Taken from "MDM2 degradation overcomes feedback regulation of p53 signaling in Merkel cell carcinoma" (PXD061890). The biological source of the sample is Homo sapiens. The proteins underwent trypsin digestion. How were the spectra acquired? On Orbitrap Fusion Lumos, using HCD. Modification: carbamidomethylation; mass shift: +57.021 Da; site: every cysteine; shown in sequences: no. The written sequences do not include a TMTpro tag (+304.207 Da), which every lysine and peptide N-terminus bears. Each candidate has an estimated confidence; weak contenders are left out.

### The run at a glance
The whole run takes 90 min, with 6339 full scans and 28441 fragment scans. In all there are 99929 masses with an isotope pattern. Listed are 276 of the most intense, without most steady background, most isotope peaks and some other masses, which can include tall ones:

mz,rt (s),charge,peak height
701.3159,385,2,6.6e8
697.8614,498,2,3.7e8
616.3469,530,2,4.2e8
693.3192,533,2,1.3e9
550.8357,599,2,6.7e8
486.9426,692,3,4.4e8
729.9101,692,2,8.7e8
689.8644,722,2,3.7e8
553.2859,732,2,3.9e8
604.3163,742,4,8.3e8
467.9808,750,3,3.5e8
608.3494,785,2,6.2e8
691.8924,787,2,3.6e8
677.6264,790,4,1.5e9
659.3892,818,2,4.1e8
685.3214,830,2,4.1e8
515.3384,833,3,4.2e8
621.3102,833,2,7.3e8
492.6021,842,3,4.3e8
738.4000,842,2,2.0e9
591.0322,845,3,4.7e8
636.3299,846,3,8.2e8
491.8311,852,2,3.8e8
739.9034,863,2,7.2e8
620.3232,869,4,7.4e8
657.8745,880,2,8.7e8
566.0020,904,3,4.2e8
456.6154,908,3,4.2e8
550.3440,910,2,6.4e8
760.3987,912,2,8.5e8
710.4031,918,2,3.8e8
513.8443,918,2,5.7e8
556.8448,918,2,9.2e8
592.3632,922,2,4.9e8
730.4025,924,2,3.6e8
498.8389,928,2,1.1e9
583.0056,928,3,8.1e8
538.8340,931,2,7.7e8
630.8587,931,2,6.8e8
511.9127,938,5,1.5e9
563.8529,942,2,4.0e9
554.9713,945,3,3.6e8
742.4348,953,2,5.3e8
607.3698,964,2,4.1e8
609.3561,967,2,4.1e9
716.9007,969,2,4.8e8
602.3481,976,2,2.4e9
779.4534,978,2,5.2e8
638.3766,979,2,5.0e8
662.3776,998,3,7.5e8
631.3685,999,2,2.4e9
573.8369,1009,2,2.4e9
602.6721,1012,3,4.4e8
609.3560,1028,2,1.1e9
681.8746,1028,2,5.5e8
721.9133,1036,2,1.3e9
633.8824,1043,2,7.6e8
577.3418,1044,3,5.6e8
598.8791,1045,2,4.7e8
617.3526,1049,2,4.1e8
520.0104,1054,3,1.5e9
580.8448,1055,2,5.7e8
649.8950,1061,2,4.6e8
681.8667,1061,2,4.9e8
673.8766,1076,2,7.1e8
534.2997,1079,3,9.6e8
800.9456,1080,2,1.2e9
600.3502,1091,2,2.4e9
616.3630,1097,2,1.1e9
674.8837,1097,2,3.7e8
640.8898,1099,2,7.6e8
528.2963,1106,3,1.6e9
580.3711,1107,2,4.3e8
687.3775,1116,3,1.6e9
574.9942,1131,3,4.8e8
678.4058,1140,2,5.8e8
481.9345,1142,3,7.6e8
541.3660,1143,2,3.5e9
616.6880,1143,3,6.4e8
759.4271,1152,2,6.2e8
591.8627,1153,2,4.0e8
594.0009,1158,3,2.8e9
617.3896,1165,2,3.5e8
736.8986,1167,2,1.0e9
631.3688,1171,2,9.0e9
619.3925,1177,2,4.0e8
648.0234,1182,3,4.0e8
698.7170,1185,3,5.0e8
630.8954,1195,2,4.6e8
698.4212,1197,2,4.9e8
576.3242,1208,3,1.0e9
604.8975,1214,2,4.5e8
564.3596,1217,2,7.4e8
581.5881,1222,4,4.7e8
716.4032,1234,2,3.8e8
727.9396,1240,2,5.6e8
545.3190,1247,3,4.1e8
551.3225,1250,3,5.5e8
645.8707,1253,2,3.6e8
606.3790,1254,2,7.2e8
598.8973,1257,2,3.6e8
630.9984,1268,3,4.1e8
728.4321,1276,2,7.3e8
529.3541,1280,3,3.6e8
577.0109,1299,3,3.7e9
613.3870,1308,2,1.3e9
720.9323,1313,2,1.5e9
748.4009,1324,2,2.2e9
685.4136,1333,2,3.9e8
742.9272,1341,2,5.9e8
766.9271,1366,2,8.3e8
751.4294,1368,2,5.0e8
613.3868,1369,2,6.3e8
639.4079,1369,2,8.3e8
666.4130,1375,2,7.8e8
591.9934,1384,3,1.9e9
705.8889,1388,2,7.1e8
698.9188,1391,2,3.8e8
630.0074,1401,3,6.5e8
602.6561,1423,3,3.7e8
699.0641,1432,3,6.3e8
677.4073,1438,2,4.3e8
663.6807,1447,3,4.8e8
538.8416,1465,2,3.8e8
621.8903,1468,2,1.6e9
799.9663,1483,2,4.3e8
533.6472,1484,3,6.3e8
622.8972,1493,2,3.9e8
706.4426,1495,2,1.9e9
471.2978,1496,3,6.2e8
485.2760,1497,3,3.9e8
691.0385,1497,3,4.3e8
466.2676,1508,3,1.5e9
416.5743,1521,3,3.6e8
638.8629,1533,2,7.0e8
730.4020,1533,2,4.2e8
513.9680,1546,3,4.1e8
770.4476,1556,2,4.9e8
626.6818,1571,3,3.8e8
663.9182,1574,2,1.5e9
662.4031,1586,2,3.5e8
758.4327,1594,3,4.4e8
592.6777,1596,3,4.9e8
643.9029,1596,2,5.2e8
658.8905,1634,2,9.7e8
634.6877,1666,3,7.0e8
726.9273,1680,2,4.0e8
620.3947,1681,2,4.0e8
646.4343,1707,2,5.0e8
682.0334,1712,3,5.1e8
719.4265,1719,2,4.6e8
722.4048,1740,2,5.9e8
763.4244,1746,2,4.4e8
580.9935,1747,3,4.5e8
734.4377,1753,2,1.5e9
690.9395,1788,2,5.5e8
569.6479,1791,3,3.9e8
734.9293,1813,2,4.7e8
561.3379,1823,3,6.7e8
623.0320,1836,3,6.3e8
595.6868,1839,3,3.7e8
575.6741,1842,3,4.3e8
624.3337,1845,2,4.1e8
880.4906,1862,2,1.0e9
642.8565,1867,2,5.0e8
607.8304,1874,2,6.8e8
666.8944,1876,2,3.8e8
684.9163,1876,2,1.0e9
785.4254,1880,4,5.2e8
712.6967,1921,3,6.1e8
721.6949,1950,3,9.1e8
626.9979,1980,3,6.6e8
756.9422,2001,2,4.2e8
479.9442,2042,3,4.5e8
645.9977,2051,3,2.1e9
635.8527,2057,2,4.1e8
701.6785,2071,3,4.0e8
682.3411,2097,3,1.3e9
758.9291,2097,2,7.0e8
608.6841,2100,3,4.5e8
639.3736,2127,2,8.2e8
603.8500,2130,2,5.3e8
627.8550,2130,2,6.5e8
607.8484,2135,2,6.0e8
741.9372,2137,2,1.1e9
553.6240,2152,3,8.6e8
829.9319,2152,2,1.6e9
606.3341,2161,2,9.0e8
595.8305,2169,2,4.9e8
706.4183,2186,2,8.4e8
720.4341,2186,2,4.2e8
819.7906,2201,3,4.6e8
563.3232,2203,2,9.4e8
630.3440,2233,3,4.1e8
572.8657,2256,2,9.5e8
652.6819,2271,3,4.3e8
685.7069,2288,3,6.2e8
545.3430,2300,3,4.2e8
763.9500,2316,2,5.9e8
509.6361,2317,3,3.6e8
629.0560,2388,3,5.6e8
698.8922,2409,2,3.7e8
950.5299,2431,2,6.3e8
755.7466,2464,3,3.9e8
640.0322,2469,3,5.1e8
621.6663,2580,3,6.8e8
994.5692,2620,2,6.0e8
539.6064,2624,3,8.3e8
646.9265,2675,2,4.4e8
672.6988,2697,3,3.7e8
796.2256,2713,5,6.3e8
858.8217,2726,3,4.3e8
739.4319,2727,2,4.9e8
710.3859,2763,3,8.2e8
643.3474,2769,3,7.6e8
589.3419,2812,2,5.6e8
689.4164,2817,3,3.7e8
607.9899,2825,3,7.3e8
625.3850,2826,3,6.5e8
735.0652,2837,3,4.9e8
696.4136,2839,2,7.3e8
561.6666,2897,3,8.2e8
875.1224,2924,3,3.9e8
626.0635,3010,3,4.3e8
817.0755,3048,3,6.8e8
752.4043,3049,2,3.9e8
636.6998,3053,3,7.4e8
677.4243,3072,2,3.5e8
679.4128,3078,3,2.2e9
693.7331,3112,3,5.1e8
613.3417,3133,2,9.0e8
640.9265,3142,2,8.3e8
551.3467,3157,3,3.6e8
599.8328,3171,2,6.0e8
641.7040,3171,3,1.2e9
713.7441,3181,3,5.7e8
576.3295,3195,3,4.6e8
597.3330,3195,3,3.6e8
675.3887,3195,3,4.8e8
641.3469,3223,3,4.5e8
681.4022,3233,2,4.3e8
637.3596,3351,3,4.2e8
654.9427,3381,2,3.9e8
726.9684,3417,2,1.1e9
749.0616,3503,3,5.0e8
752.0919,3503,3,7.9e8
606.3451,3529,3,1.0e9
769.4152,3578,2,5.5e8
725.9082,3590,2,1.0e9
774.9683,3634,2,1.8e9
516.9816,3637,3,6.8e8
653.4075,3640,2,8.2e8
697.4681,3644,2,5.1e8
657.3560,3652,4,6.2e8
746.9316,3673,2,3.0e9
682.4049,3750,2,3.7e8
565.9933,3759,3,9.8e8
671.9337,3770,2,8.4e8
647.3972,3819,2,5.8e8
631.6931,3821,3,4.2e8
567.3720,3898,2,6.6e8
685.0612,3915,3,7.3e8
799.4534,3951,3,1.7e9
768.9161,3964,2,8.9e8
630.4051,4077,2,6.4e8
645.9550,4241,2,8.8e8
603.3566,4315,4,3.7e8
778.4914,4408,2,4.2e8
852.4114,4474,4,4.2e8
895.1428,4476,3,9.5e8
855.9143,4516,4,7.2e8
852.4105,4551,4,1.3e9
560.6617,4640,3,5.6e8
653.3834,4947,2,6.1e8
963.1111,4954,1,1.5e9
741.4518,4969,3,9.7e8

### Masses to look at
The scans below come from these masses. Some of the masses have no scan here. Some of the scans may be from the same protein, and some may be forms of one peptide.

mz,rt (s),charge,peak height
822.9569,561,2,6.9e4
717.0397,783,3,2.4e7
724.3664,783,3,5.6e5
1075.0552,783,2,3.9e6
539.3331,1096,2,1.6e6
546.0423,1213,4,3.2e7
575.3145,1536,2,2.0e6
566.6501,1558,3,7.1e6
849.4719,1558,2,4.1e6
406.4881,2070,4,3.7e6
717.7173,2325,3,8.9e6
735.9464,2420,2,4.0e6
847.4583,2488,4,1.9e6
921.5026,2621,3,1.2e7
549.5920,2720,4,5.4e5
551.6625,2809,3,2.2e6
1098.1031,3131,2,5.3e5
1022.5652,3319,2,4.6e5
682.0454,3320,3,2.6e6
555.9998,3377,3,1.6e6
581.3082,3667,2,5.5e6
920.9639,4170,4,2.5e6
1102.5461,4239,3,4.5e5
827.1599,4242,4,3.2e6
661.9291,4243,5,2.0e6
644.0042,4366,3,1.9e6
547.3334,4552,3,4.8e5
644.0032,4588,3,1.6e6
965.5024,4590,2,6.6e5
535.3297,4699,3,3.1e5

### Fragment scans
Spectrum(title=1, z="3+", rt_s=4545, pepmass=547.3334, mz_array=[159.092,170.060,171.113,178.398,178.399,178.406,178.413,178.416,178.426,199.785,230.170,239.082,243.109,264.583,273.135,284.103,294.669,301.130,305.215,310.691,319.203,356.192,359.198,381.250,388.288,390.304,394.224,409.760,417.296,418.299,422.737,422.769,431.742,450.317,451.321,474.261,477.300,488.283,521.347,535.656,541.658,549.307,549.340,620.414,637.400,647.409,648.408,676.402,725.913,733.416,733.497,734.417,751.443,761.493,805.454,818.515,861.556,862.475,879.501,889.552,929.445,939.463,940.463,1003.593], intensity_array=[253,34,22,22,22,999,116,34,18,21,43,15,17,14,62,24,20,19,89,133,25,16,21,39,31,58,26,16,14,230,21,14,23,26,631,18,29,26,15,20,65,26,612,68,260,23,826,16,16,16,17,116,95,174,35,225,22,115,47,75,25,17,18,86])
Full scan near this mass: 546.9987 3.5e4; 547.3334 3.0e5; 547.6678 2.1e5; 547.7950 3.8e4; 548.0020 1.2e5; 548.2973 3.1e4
Fragment assignments: 648.408 b3, 451.321 y1, 549.340 b2, 637.400 y2, 159.092 immonium W, 418.299 b1, 818.515 b5, 761.493 b4, 310.691 y2-NH3^2, 734.417 y3-NH3, 862.475 y5-NH3, 751.443 y3, 305.215 cleaved tag, 1003.593 b7, 889.552 b6, 620.414 a3, 541.658 p-NH3^3, 273.135 internal NW-CO, 390.304 a1, 879.501 y5, 805.454 y4-NH3, 488.283 y6-NH3^2, 319.203 y2^2, 431.742 y5-NH3^2, 171.113 internal LG, 861.556 a6, 301.130 internal NW, 243.109 internal GAN, 733.497 a4, 356.192 internal LGAN, 521.347 a2
Peptide call: IMVLGANWK
ID confidence: 0.99
Source protein: SEC14-like protein 2 (SEC14L2, O76054)

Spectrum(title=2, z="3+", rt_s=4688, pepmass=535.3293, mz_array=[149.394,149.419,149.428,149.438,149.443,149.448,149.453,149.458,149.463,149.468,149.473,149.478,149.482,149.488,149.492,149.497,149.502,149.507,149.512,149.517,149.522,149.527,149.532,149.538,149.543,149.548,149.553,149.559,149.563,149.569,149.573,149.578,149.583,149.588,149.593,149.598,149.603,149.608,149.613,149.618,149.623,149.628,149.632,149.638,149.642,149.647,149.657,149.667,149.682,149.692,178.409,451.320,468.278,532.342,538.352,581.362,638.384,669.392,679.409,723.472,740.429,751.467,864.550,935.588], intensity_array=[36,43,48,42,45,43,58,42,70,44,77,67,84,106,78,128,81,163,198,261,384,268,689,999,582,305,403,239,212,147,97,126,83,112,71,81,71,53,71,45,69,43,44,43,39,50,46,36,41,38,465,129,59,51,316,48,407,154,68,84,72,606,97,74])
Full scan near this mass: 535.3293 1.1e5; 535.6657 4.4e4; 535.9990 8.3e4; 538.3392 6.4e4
Fragment assignments: 751.467 b4, 638.384 b3, 538.352 y2, 669.392 y3, 451.320 y1, 864.550 b5, 723.472 a4, 935.588 b6, 740.429 y4, 468.278 b1, 581.362 b2
Peptide call: YLGLLAMSK
ID confidence: 0.99
Source protein: AP-3 complex subunit delta-1 (AP3D1, O14617)

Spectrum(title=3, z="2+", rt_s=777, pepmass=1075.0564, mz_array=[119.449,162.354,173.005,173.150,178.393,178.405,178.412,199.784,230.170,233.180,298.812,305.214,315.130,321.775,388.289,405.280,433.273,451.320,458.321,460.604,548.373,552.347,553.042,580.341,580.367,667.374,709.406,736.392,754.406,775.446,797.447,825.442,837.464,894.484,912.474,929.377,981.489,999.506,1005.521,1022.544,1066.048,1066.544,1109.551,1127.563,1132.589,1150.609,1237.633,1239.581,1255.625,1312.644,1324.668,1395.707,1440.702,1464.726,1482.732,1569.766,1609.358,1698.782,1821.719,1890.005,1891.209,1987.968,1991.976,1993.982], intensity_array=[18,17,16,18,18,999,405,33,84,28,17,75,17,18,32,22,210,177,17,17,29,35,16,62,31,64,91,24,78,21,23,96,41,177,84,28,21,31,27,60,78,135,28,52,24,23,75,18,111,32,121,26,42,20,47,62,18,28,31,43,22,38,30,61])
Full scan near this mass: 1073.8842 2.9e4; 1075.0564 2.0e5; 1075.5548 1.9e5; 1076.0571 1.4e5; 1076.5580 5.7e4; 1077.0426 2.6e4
Fragment assignments: 433.273 b1, 451.320 y1, 894.484 y5, 1066.544 p-NH3^2, 1324.668 y9, 1255.625 b9, 825.442 b5, 709.406 y3, 912.474 b6, 1066.048 p-H2O^2, 754.406 b4, 305.214 cleaved tag, 1237.633 y8, 667.374 b3, 580.341 b2, 1022.544 y6, 1127.563 b8, 1482.732 y11, 1440.702 b11, 837.464 y4, 552.347 a2, 1312.644 b10, 999.506 b7, 580.367 y2, 1109.551 b8-H2O, 1698.782 b13, 1005.521 y6-NH3, 1395.707 y10, 1132.589 y7-H2O, 736.392 b4-H2O, 1150.609 y7, 797.447 a5, 405.280 a1, 981.489 b7-H2O, 1464.726 y11-H2O, 315.130 internal GQE
Peptide call: QFSSASSQQGQEEK
ID confidence: 0.99
Source protein: Translation initiation factor eIF2B subunit gamma (EIF2B3, Q9NR50)

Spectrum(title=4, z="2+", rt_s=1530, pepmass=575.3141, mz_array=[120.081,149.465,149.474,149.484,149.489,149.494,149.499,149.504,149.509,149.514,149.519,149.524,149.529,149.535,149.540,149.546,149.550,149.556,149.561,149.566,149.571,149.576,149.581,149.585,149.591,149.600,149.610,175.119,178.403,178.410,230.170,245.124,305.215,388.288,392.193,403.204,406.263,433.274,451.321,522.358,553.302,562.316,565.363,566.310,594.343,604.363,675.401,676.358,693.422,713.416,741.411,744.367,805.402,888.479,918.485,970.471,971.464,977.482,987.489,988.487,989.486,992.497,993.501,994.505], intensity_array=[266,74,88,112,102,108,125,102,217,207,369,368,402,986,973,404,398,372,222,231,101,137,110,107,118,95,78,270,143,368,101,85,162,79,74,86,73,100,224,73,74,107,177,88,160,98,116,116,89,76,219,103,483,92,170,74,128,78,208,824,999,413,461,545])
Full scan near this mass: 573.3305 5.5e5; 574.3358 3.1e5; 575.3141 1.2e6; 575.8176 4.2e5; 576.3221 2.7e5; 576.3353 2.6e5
Fragment assignments: 175.119 y1, 120.081 immonium F, 741.411 b4, 305.215 cleaved tag, 594.343 b3, 744.367 y6, 888.479 b5, 566.310 p-H2O^2, 245.124 y2-NH3, 713.416 a4, 392.193 y3-NH3, 406.263 b1
Peptide call: TTSFFSR
ID confidence: 0.90
Source protein: FERM domain-containing protein 8 (FRMD8, Q9BZ67)
Likely also present: QENELLQNK (3+, m/z 575.33): 451.321 y1, 562.316 b2, 565.363 y2, 676.358 b3, 693.422 y3, 805.402 b4, 918.485 b5

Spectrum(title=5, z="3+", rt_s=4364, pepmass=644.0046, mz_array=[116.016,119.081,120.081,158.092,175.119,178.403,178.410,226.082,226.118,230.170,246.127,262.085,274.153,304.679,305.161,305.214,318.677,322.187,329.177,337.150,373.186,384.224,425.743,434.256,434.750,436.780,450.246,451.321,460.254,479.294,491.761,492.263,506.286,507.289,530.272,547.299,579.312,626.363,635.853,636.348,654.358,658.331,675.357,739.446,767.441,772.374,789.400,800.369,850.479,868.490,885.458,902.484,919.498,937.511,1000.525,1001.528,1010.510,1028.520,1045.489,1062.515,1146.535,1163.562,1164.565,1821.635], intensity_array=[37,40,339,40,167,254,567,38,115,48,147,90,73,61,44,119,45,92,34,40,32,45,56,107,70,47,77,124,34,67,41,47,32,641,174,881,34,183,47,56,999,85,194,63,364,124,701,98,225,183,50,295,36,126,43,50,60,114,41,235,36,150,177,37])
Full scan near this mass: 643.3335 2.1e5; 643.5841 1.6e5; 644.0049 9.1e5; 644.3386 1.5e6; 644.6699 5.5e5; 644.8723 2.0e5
Fragment assignments: 654.358 b2, 547.299 y4, 789.400 y6, 507.289 b1, 767.441 b3, 120.081 immonium F, 902.484 y7, 1062.515 y8, 850.479 b4-H2O, 675.357 y5, 626.363 a2, 868.490 b4, 1164.565 y9 isotope, 530.272 y4-NH3, 175.119 y1, 1163.562 y9, 772.374 y6-NH3, 305.214 cleaved tag, 226.118 internal QP, 1028.520 b5, 322.187 y2, 262.085 internal TC, 658.331 y5-NH3, 450.246 y3, 274.153 y4^2, 479.294 a1, 739.446 a3, 1010.510 b5-H2O, 636.348 b2-H2O, 885.458 y7-NH3, 1001.528 a5 isotope, 305.161 y2-NH3, 1000.525 a5, 1045.489 y8-NH3, 158.092 y1-NH3, 1146.535 y9-NH3, 373.186 internal PQF
Peptide call: W(+15.99)FLTCINQPQFR
ID confidence: 0.90
Source protein: Elongation factor 1-gamma (EEF1G, P26641)

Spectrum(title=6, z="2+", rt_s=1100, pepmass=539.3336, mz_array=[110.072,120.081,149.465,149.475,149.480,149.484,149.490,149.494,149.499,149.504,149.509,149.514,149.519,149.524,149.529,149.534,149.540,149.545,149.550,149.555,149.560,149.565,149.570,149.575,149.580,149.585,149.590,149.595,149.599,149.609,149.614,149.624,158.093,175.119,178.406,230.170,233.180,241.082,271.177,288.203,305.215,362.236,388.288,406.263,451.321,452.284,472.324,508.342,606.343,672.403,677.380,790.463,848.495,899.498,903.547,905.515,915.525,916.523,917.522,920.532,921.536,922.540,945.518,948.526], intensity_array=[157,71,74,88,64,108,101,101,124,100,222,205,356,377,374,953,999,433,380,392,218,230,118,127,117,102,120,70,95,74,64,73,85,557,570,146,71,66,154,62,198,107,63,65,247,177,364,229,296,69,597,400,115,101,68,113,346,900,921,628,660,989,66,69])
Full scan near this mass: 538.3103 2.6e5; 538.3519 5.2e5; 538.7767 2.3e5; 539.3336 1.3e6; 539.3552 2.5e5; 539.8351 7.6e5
Fragment assignments: 677.380 b4, 175.119 y1, 790.463 b5, 472.324 y4, 606.343 b3, 305.215 cleaved tag, 271.177 y2-NH3, 158.093 y1-NH3, 672.403 y6, 903.547 b6, 406.263 b1, 288.203 y2
Peptide call: TAEAIIR
ID confidence: 0.85
Also possible: TAEALLR (confidence 0.10)
Leucine and isoleucine cannot be told apart here.
Source protein: Centrosomal protein of 170 kDa (CEP170, Q5SW79) (or a close relative)

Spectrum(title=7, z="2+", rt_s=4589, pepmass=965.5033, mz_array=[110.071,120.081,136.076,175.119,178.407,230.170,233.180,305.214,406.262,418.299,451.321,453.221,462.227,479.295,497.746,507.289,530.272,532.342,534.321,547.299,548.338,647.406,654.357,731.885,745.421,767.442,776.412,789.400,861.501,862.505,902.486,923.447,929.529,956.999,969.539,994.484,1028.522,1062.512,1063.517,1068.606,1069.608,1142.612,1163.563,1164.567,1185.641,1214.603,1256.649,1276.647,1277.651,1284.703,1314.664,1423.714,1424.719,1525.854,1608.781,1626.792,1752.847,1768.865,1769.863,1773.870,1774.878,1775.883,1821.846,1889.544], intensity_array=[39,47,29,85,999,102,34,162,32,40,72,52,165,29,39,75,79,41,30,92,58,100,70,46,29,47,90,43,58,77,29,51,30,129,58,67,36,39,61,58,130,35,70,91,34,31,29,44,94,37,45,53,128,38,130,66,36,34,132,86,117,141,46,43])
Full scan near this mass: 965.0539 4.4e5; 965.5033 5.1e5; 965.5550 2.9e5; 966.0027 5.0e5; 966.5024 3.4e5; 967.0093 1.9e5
The same neutral mass as scan 5, at another charge, but 4 min later. Shared peaks include scan 5's b3, b5, y1, y4, y6, y7, y8 and y9.
Fragment assignments: 305.214 cleaved tag, 547.299 y4, 1164.567 y9 isotope, 175.119 y1, 530.272 y4-NH3, 507.289 b1, 654.357 b2, 1163.563 y9, 1423.714 y11, 767.442 b3, 120.081 immonium F, 1276.647 y10, 789.400 y6, 1062.512 y8, 1028.522 b5, 902.486 y7, 479.295 a1
Peptide call: W(+15.99)FLTCINQPQFR
ID confidence: 0.90
Source protein: Elongation factor 1-gamma (EEF1G, P26641)

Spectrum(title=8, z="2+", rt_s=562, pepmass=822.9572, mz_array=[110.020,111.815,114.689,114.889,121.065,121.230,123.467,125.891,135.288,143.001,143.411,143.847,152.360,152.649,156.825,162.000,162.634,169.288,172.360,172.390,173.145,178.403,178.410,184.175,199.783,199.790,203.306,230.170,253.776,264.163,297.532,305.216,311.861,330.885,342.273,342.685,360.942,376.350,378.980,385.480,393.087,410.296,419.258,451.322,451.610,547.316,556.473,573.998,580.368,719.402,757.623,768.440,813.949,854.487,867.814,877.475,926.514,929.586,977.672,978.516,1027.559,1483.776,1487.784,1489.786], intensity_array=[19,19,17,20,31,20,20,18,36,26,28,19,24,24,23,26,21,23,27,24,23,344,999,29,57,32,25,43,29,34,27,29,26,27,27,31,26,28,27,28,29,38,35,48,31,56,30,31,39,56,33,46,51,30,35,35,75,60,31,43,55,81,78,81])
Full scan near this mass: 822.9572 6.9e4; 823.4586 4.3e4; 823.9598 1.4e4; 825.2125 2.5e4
Fragment assignments: 926.514 y6, 719.402 b4, 547.316 b2, 1027.559 y7, 813.949 p-H2O^2, 451.322 y1, 768.440 y4, 978.516 b7, 580.368 y2, 419.258 b1, 877.475 b6, 305.216 cleaved tag
Peptide call: NQATSATSEK
ID confidence: 0.99
Source protein: Centrosomal protein of 170 kDa (CEP170, Q5SW79)

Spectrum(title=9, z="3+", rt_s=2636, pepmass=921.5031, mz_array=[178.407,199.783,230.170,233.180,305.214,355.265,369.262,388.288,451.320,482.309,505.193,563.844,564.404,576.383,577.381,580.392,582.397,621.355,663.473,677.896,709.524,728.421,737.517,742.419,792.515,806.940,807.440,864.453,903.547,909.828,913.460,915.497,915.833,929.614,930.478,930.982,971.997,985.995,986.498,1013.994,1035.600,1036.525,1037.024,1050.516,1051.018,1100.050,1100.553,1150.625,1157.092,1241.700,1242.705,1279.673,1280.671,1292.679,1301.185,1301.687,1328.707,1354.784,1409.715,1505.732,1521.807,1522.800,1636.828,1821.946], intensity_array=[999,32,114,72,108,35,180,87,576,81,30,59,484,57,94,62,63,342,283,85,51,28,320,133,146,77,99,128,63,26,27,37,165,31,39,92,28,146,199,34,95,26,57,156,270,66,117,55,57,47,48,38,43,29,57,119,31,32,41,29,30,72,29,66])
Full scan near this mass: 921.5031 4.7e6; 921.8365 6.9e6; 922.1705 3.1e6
Fragment assignments: 451.320 y1, 564.404 y2, 621.355 b5^2, 737.517 b1, 663.473 y3, 1051.018 b12^2 isotope, 986.498 b11^2 isotope, 369.262 b1^2, 915.833 p-NH3^3, 1050.516 b12^2, 792.515 y4, 985.995 b11^2, 742.419 b7^2, 864.453 b9^2, 1100.553 b13^2 isotope, 305.214 cleaved tag, 807.440 b8^2 isotope, 1035.600 y6, 677.896 b6^2, 482.309 b3^2, 806.940 b8^2, 1100.050 b13^2, 903.547 y5-NH3, 563.844 b4^2, 1150.625 y7, 709.524 a1, 1242.705 b5 isotope, 1241.700 b5, 1280.671 y8 isotope, 1279.673 y8, 915.497 p-H2O^3, 1354.784 b6, 505.193 internal PEYD, 1521.807 y10, 1636.828 y11, 913.460 b10-NH3^2
Peptide call: KPEYDLEEDDQEVLK
ID confidence: 0.99
Source protein: Origin recognition complex subunit 2 (ORC2, Q13416)

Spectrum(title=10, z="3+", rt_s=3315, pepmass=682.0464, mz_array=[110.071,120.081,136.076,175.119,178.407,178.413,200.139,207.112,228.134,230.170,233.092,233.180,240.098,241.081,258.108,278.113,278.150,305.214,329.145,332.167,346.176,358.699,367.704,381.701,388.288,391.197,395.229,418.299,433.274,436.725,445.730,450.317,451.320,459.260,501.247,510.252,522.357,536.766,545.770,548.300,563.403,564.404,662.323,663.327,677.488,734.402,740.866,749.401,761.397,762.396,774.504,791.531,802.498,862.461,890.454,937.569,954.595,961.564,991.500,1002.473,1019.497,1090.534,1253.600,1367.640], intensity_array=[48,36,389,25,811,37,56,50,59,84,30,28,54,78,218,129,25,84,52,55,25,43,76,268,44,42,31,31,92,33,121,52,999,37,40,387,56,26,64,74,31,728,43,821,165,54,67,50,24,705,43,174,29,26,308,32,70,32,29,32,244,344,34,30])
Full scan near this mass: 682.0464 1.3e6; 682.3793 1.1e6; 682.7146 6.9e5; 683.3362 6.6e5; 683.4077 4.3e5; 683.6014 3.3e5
Fragment assignments: 451.320 y1, 663.327 b3, 564.404 y2, 762.396 b4, 136.076 immonium Y, 1090.534 b7, 890.454 b5, 1019.497 b6, 258.108 internal QE, 791.531 y4, 677.488 y3, 278.113 internal YN, 433.274 b1, 305.214 cleaved tag, 548.300 b2, 954.595 y5, 228.134 internal VQ, 200.139 internal VQ-CO, 240.098 internal QE-H2O, 734.402 a4, 329.145 internal QEA, 774.504 y4-NH3, 391.197 internal YNL, 1253.600 b8, 1002.473 b6-NH3, 937.569 y5-NH3, 1367.640 b9, 991.500 a6, 862.461 a5
Peptide call: QDDVQEAYNLIK
ID confidence: 0.99
Source protein: Intraflagellar transport protein 56 (IFT56, A0AVF1)

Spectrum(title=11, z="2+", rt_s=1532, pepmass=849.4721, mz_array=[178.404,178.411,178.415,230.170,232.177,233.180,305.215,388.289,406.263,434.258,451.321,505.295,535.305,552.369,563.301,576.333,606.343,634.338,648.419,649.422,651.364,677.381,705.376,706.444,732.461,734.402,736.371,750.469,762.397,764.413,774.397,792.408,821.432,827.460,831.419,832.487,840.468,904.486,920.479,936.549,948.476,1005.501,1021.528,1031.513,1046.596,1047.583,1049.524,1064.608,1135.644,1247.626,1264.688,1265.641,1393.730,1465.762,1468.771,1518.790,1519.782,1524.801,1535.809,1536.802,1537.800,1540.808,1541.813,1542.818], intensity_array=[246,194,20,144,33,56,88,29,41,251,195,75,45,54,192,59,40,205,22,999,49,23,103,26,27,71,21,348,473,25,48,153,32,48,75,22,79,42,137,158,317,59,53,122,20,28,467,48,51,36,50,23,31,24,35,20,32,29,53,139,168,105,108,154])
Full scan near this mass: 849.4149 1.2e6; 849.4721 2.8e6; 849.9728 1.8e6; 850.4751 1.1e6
Fragment assignments: 649.422 y3, 762.397 b4, 1049.524 b6, 750.469 y4, 948.476 b5, 434.258 b1, 634.338 b3, 451.321 y1, 563.301 b2, 936.549 y5, 920.479 a5, 1031.513 b6-H2O, 305.215 cleaved tag, 840.468 p-H2O^2, 734.402 a4, 552.369 y2, 1021.528 a6, 1135.644 y7, 1264.688 y8, 1064.608 y6, 535.305 a2, 406.263 a1, 606.343 a3, 1247.626 b8, 1047.583 y6-NH3, 732.461 y4-H2O, 1046.596 y6-H2O
Peptide call: EEAQWTPTK
ID confidence: 0.99
Source protein: Centrosomal protein of 170 kDa (CEP170, Q5SW79)

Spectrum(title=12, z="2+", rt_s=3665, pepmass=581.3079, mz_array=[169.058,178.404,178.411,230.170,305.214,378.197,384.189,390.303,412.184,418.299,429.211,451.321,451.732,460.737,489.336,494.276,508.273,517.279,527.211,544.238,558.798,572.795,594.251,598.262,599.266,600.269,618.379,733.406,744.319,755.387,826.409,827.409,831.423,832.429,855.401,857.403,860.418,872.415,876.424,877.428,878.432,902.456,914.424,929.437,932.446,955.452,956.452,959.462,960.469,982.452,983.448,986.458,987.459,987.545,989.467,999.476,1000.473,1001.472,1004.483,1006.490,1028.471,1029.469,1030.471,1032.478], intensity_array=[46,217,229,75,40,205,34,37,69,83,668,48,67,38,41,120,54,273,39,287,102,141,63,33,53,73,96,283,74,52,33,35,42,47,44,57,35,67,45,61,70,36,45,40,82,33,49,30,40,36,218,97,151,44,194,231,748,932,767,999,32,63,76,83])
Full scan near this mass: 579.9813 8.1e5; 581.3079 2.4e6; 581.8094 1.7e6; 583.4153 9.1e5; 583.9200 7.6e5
Fragment assignments: 544.238 y4, 572.795 p-NH3^2, 618.379 b3, 418.299 b1, 744.319 y6, 755.387 b4, 489.336 b2, 305.214 cleaved tag, 527.211 y4-NH3, 390.303 a1, 902.456 b5
Peptide call: LAEDFLQ plus a sodium ion in place of a proton (+21.982 Da), site not determined
ID confidence: 0.40
Source protein: Serine hydrolase BPHL (BPHL, Q86WA6), if the peptide is right

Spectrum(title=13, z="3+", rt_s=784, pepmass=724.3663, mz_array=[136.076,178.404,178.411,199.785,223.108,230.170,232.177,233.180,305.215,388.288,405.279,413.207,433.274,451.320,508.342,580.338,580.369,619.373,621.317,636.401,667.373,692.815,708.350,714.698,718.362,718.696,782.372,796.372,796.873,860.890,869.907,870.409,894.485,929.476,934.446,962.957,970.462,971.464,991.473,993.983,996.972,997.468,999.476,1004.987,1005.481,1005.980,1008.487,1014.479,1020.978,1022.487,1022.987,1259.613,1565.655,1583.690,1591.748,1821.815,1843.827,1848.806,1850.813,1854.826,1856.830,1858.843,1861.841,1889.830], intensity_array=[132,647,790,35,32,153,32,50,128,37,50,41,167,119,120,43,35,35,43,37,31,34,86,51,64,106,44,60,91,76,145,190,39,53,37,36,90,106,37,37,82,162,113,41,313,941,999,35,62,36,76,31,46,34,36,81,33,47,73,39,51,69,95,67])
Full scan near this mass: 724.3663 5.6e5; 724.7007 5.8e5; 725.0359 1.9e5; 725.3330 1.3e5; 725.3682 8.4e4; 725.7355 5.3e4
Fragment assignments: -
Peptide call: unassigned

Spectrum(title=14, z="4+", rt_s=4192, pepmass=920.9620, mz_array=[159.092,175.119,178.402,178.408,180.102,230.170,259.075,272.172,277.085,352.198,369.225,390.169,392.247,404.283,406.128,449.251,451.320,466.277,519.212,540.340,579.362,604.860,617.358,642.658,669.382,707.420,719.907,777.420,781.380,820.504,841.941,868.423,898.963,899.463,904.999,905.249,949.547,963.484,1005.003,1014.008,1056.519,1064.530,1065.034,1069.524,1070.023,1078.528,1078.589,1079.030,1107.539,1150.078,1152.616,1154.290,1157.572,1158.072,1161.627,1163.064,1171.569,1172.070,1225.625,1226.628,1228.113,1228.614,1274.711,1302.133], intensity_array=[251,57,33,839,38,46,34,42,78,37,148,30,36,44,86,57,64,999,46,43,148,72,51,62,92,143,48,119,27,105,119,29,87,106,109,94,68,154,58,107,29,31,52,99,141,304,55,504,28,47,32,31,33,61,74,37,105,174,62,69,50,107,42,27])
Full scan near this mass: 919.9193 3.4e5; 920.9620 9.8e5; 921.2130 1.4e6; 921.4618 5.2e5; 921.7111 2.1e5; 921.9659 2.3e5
Fragment assignments: -
Peptide call: no reliable match

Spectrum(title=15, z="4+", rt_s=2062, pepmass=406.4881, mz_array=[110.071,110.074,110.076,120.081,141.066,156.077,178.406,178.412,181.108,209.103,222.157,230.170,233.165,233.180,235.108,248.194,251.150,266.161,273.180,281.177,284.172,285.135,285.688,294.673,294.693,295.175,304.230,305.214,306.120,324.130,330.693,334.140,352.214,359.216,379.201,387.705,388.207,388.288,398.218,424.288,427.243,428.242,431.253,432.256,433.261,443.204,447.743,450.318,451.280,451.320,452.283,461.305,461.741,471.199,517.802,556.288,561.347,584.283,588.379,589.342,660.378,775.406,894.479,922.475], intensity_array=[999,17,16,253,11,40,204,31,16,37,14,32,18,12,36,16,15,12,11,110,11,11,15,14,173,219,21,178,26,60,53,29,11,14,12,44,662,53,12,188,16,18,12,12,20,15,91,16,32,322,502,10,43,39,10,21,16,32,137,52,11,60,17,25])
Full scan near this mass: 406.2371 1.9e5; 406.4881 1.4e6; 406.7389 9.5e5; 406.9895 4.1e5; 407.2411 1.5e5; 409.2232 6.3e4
Fragment assignments: 110.071 immonium H, 388.207 b4^2, 452.283 b1, 451.320 y1, 120.081 immonium F, 295.175 b2^2, 424.288 a1, 305.214 cleaved tag, 294.693 y2^2, 588.379 y2, 775.406 b4, 324.130 internal HAD, 330.693 b3^2, 589.342 b2, 461.741 b5^2, 471.199 internal HADF, 209.103 internal HA, 334.140 internal ADF, 922.475 b5, 894.479 a5, 181.108 internal HA-CO, 561.347 a2, 251.150 internal IH, 398.218 internal FIH, 379.201 b4-H2O^2, 660.378 b3, 517.802 y6^2
Peptide call: FHADFIHK
ID confidence: 0.99
Source protein: Serine hydrolase BPHL (BPHL, Q86WA6)

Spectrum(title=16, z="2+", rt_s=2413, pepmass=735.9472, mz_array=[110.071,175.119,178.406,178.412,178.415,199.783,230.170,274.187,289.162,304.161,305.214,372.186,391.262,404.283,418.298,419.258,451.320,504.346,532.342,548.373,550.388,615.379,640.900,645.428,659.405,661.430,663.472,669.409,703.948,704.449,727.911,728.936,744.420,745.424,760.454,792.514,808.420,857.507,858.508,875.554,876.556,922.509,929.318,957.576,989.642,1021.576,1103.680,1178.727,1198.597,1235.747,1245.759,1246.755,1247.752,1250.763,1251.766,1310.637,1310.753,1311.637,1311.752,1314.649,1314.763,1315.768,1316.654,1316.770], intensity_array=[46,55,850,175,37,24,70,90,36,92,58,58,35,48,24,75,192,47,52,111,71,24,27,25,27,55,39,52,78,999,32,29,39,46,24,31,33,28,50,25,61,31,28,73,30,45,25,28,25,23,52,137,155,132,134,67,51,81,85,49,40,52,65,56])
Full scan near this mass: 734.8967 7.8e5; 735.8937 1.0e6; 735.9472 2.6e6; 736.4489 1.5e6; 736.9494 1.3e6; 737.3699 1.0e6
Fragment assignments: 451.320 y1, 703.948 p-CH4SO^2, 419.258 b1, 550.388 y2, 305.214 cleaved tag, 532.342 b2, 504.346 a2, 744.420 b4-CH4SO, 663.472 y3, 391.262 a1, 808.420 b4, 792.514 y4, 857.507 b5-CH4SO, 875.554 y5-CH4SO, 615.379 b3-CH4SO
Peptide call: NLM(+15.99)EIVK
ID confidence: 0.90
Source protein: AP-3 complex subunit delta-1 (AP3D1, O14617)

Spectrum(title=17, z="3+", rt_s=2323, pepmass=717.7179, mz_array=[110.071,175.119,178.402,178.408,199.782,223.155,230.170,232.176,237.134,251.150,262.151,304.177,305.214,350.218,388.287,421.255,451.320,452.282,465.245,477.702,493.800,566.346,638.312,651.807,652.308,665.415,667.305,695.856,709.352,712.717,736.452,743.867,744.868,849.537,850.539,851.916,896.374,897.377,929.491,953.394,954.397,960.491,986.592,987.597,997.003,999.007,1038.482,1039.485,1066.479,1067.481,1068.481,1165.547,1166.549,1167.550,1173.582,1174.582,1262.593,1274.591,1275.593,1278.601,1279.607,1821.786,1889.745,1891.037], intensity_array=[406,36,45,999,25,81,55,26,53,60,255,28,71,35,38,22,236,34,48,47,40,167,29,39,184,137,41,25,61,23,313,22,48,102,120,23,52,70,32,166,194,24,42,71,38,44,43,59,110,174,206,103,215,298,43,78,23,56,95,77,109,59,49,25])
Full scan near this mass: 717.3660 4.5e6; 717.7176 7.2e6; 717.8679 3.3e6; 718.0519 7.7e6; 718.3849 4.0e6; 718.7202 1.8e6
Fragment assignments: 110.071 immonium H, 736.452 y4, 451.320 y1, 954.397 b6 isotope, 566.346 y2, 953.394 b6, 665.415 y3, 1066.479 b7, 1165.547 b8, 849.537 y5, 305.214 cleaved tag, 896.374 b5, 465.245 b1, 1038.482 a7, 986.592 y6, 667.305 b3, 493.800 y6^2, 651.807 b9^2, 350.218 internal IVH, 421.255 internal VHIA, 743.867 b11^2
Peptide call: CSDNDGIVHIAVDK
ID confidence: 0.99
Source protein: Inner nuclear membrane protein Man1 (LEMD3, Q9Y2U8)

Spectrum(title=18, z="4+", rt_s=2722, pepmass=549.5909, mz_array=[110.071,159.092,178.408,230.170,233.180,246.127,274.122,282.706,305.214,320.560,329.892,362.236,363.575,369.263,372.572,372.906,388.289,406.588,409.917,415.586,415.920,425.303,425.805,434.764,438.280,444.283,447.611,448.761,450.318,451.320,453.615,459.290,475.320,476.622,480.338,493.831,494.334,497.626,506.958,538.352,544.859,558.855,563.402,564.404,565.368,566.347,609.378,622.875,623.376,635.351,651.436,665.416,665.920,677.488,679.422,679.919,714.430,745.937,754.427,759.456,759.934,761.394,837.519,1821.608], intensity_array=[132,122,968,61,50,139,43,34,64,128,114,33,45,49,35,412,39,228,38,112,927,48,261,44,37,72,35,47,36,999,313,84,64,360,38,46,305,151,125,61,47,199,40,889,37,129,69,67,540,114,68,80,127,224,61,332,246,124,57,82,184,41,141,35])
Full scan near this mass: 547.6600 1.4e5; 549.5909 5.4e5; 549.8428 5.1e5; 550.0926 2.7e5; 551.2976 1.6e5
Fragment assignments: 451.320 y1, 415.920 b5^3, 564.404 y2, 623.376 b5^2, 372.906 b4^3, 679.919 b6^2, 453.615 b6^3, 494.334 b3^2, 425.805 b2^2, 677.488 y3, 558.855 b4^2, 759.934 b7^2, 837.519 y4, 246.127 internal LC-CO, 110.071 immonium H, 506.958 b7^3, 329.892 b3^3, 305.214 cleaved tag, 369.263 b1^2, 274.122 internal LC, 282.706 y2^2
Peptide call: KLHEELCILK
ID confidence: 0.99
Source protein: Centrosomal protein of 63 kDa (CEP63, Q96MT8)

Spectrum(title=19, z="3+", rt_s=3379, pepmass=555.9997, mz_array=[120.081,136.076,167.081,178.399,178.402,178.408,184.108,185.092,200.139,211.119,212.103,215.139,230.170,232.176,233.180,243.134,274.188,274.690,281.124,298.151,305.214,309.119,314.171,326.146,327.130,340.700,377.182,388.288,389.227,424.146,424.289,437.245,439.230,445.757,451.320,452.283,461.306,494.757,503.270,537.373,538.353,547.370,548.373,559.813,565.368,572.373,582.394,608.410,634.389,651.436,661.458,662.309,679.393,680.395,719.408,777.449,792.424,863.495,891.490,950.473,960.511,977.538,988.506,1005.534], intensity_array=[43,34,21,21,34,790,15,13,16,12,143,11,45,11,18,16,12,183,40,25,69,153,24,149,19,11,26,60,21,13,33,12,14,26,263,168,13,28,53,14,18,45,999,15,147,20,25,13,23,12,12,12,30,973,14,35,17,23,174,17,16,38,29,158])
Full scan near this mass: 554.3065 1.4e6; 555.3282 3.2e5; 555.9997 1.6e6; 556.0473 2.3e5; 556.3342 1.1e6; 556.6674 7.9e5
Fragment assignments: 548.373 y2, 680.395 b3, 451.320 y1, 274.690 y2^2, 891.490 b5, 452.283 b1, 1005.534 b6, 326.146 internal PNN, 565.368 b2, 212.103 internal PN, 305.214 cleaved tag, 120.081 immonium F, 977.538 a6, 777.449 b4, 424.289 a1, 988.506 b6-NH3, 863.495 a5, 327.130 internal DPN, 184.108 internal PN-CO, 537.373 a2, 439.230 internal PNNI, 661.458 y3
Peptide call: FLDPNNIPK
ID confidence: 0.99
Source protein: Dolichyl pyrophosphate Glc1Man9GlcNAc2 alpha-1,3-glucosyltransferase (ALG8, Q9BVK2)

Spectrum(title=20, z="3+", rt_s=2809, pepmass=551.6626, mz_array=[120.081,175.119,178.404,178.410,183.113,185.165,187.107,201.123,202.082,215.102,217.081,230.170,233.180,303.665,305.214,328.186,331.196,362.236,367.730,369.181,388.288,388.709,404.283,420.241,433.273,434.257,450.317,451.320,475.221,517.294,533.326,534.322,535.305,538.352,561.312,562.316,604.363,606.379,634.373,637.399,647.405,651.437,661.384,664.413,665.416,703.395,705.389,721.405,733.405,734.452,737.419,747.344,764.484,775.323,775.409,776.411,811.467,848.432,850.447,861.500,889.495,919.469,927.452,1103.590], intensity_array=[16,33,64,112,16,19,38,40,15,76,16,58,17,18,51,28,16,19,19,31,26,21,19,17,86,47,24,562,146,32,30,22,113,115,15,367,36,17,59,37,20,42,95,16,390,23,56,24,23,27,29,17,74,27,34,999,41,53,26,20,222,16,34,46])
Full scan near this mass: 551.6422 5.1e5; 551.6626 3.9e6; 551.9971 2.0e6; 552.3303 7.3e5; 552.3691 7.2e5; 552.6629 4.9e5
Fragment assignments: 776.411 b5, 451.320 y1, 665.416 y3, 562.316 b3, 889.495 b6, 661.384 b4, 433.273 b2, 215.102 internal VD, 764.484 y4, 305.214 cleaved tag, 1103.590 b8, 187.107 internal VD-CO, 328.186 internal VDL, 534.322 a3, 861.500 a6, 647.405 y3-H2O, 362.236 b1
Peptide call: GAEVDLVDVK
ID confidence: 0.99
Source protein: Ankyrin repeat and SOCS box protein 1 (ASB1, Q9Y576)

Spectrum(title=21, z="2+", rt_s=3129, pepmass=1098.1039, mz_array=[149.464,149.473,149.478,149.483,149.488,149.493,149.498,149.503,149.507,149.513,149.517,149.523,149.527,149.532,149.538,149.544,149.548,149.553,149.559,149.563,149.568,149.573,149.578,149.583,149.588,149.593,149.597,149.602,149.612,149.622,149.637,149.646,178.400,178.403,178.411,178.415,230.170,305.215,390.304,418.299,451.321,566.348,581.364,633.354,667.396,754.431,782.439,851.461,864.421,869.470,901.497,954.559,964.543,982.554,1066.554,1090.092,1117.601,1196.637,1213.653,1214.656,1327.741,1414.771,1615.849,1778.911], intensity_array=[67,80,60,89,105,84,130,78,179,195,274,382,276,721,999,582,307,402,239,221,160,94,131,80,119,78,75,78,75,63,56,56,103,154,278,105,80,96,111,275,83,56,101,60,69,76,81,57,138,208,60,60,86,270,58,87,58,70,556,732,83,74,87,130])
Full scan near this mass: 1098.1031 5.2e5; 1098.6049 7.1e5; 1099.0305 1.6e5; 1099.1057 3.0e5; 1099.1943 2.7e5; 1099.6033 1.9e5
Fragment assignments: 1214.656 y13 isotope, 1213.653 y13, 418.299 b1, 982.554 b6, 869.470 b5, 390.304 a1, 581.364 b2, 305.215 cleaved tag, 964.543 b6-H2O, 782.439 b4, 1196.637 y13-NH3, 954.559 a6, 851.461 b5-H2O
Peptide call: IYSNSLPPSAAVAASSSLR
ID confidence: 0.90
Source protein: Inner nuclear membrane protein Man1 (LEMD3, Q9Y2U8)

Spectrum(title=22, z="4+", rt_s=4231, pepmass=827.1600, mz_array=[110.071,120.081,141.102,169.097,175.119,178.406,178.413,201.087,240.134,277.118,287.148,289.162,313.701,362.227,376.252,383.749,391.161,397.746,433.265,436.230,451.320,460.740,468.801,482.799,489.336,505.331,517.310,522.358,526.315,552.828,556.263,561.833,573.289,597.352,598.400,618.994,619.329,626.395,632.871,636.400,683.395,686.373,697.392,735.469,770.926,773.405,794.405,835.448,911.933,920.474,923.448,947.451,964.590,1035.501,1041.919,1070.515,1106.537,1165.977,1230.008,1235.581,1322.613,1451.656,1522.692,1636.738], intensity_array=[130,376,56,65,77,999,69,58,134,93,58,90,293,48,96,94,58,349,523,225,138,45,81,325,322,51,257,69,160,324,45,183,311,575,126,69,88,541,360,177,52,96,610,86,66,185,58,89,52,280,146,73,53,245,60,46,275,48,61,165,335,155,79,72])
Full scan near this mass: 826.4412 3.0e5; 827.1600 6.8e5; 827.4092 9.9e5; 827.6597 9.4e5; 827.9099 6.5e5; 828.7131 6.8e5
Fragment assignments: 697.392 b12^2, 597.352 b10^2, 626.395 b3, 433.265 b6^2, 120.081 immonium F, 632.871 b11^2, 397.746 b5^2, 1322.613 y11, 482.799 b7^2, 552.828 b9-H2O^2, 489.336 b2, 573.289 y4, 313.701 b3^2, 920.474 y7, 1106.537 y9, 517.310 b8-H2O^2, 1035.501 y8, 436.230 y3, 773.405 y6, 561.833 b9^2, 1235.581 y10, 526.315 b8^2, 1451.656 y12, 240.134 internal PAA, 110.071 immonium H, 598.400 a3, 686.373 y5, 376.252 b1, 277.118 internal EF, 289.162 y2, 835.448 b14^2, 1522.692 y13, 175.119 y1, 1636.738 y14, 770.926 b13^2, 169.097 internal PA, 287.148 y4^2, 391.161 internal FEN, 201.087 internal AE, 141.102 internal PA-CO, 964.590 b7, 362.227 b4^2, 556.263 y4-NH3, 460.740 y7^2
Peptide call: ALHPAAVSAAAEFENAESEADFSIHFNR
ID confidence: 0.99
Source protein: Centrosomal protein of 170 kDa (CEP170, Q5SW79) (or a close relative)

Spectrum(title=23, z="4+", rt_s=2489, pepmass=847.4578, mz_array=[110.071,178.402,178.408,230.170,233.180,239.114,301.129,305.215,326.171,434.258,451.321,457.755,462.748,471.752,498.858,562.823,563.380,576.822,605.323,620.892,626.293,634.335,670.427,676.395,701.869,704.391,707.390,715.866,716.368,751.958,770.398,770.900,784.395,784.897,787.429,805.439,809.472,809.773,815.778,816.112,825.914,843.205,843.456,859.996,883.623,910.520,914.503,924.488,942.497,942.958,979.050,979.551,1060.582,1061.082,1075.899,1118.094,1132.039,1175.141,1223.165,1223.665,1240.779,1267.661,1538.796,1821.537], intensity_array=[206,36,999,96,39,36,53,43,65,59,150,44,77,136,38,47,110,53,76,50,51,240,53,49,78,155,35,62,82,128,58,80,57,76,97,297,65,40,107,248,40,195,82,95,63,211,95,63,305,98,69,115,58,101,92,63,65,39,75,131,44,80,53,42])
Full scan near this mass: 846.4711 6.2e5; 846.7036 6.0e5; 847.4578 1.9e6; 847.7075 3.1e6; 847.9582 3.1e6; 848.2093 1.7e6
Fragment assignments: 942.497 b6, 805.439 b5, 816.112 y15^3 isotope, 634.335 b9^2, 910.520 y10^2, 110.071 immonium H, 843.205 p-NH3^4, 704.391 b4, 451.321 y1, 471.752 b6^2, 1223.665 y15^2 isotope, 751.958 y7^2, 979.551 y11^2 isotope, 563.380 y4^2, 815.778 y15^3, 1061.082 y12^2 isotope, 942.958 b14^2, 787.429 b5-H2O, 859.996 y9^2, 914.503 a6, 716.368 b10^2 isotope, 843.456 p-NH3^4 isotope, 1267.661 b9, 462.748 b6-H2O^2, 784.897 b11^2 isotope, 605.323 b3, 1223.165 y15^2, 979.050 y11^2, 326.171 internal PID, 809.472 y8^2, 1118.094 y13^2, 883.623 y2, 924.488 b6-H2O, 715.866 b10^2, 434.258 b1, 1060.582 y12^2, 784.395 b11^2, 670.427 y6^2, 576.822 b8^2, 301.129 internal YH, 626.293 internal PIDYH, 620.892 y5^2, 676.395 a4, 1240.779 y5, 305.215 cleaved tag, 825.914 b12-H2O^2, 498.858 y3^2, 239.114 internal TH, 707.390 y12^3
Peptide call: ENGVTHPIDYHTTDYVDEIKK
ID confidence: 0.99
Source protein: Synaptic vesicle membrane protein VAT-1 homolog (VAT1, Q99536)

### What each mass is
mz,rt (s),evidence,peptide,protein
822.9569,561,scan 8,NQATSATSEK,CEP170
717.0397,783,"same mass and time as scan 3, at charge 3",QFSSASSQQGQEEK,EIF2B3
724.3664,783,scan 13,unknown,-
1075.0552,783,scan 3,QFSSASSQQGQEEK,EIF2B3
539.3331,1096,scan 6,TAEAIIR,CEP170 (or a close relative)
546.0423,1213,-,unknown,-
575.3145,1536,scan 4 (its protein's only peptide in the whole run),TTSFFSR,FRMD8 (rests on one peptide)
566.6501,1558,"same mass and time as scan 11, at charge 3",EEAQWTPTK,CEP170
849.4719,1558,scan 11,EEAQWTPTK,CEP170
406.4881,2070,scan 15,FHADFIHK,BPHL
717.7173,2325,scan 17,CSDNDGIVHIAVDK,LEMD3
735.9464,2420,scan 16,NLM(+15.99)EIVK,AP3D1
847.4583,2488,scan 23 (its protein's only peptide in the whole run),ENGVTHPIDYHTTDYVDEIKK,VAT1 (rests on one peptide)
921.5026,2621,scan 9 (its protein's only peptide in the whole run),KPEYDLEEDDQEVLK,ORC2 (rests on one peptide)
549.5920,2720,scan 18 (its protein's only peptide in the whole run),KLHEELCILK,CEP63 (rests on one peptide)
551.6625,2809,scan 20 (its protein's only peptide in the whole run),GAEVDLVDVK,ASB1 (rests on one peptide)
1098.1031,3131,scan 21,IYSNSLPPSAAVAASSSLR,LEMD3
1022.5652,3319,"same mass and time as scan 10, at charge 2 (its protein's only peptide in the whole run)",QDDVQEAYNLIK,IFT56 (rests on one peptide)
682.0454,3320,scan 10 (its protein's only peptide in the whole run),QDDVQEAYNLIK,IFT56 (rests on one peptide)
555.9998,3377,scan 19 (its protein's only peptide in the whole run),FLDPNNIPK,ALG8 (rests on one peptide)
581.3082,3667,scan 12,LAEDFLQ + a sodium ion in place of a proton (+21.982 Da) (site open) (only a guess),"BPHL, if the peptide is right"
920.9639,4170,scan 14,unknown,-
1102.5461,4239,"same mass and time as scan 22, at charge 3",ALHPAAVSAAAEFENAESEADFSIHFNR,CEP170 (or a close relative)
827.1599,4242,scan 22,ALHPAAVSAAAEFENAESEADFSIHFNR,CEP170 (or a close relative)
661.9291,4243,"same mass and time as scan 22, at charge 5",ALHPAAVSAAAEFENAESEADFSIHFNR,CEP170 (or a close relative)
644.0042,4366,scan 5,W(+15.99)FLTCINQPQFR,EEF1G
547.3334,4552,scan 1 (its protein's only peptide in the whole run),IMVLGANWK,SEC14L2 (rests on one peptide)
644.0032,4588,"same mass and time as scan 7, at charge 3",W(+15.99)FLTCINQPQFR,EEF1G
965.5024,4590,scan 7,W(+15.99)FLTCINQPQFR,EEF1G
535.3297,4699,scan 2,YLGLLAMSK,AP3D1

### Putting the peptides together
- Scans 2 and 16: 2 peptides of AP-3 complex subunit delta-1 (AP3D1, O14617). These scans cover residues 321-329 and 372-378 of its 1153 residues.
- Scans 6, 8, 11 and 22: 4 peptides of Centrosomal protein of 170 kDa (CEP170, Q5SW79). These scans cover residues 481-490, 755-763, 1180-1186 and 1543-1570 of its 1584 residues. 2 of the peptides could also come from a close relative.
- Scans 17 and 21: 2 peptides of Inner nuclear membrane protein Man1 (LEMD3, Q9Y2U8). These scans cover residues 405-423 and 814-827 of its 911 residues.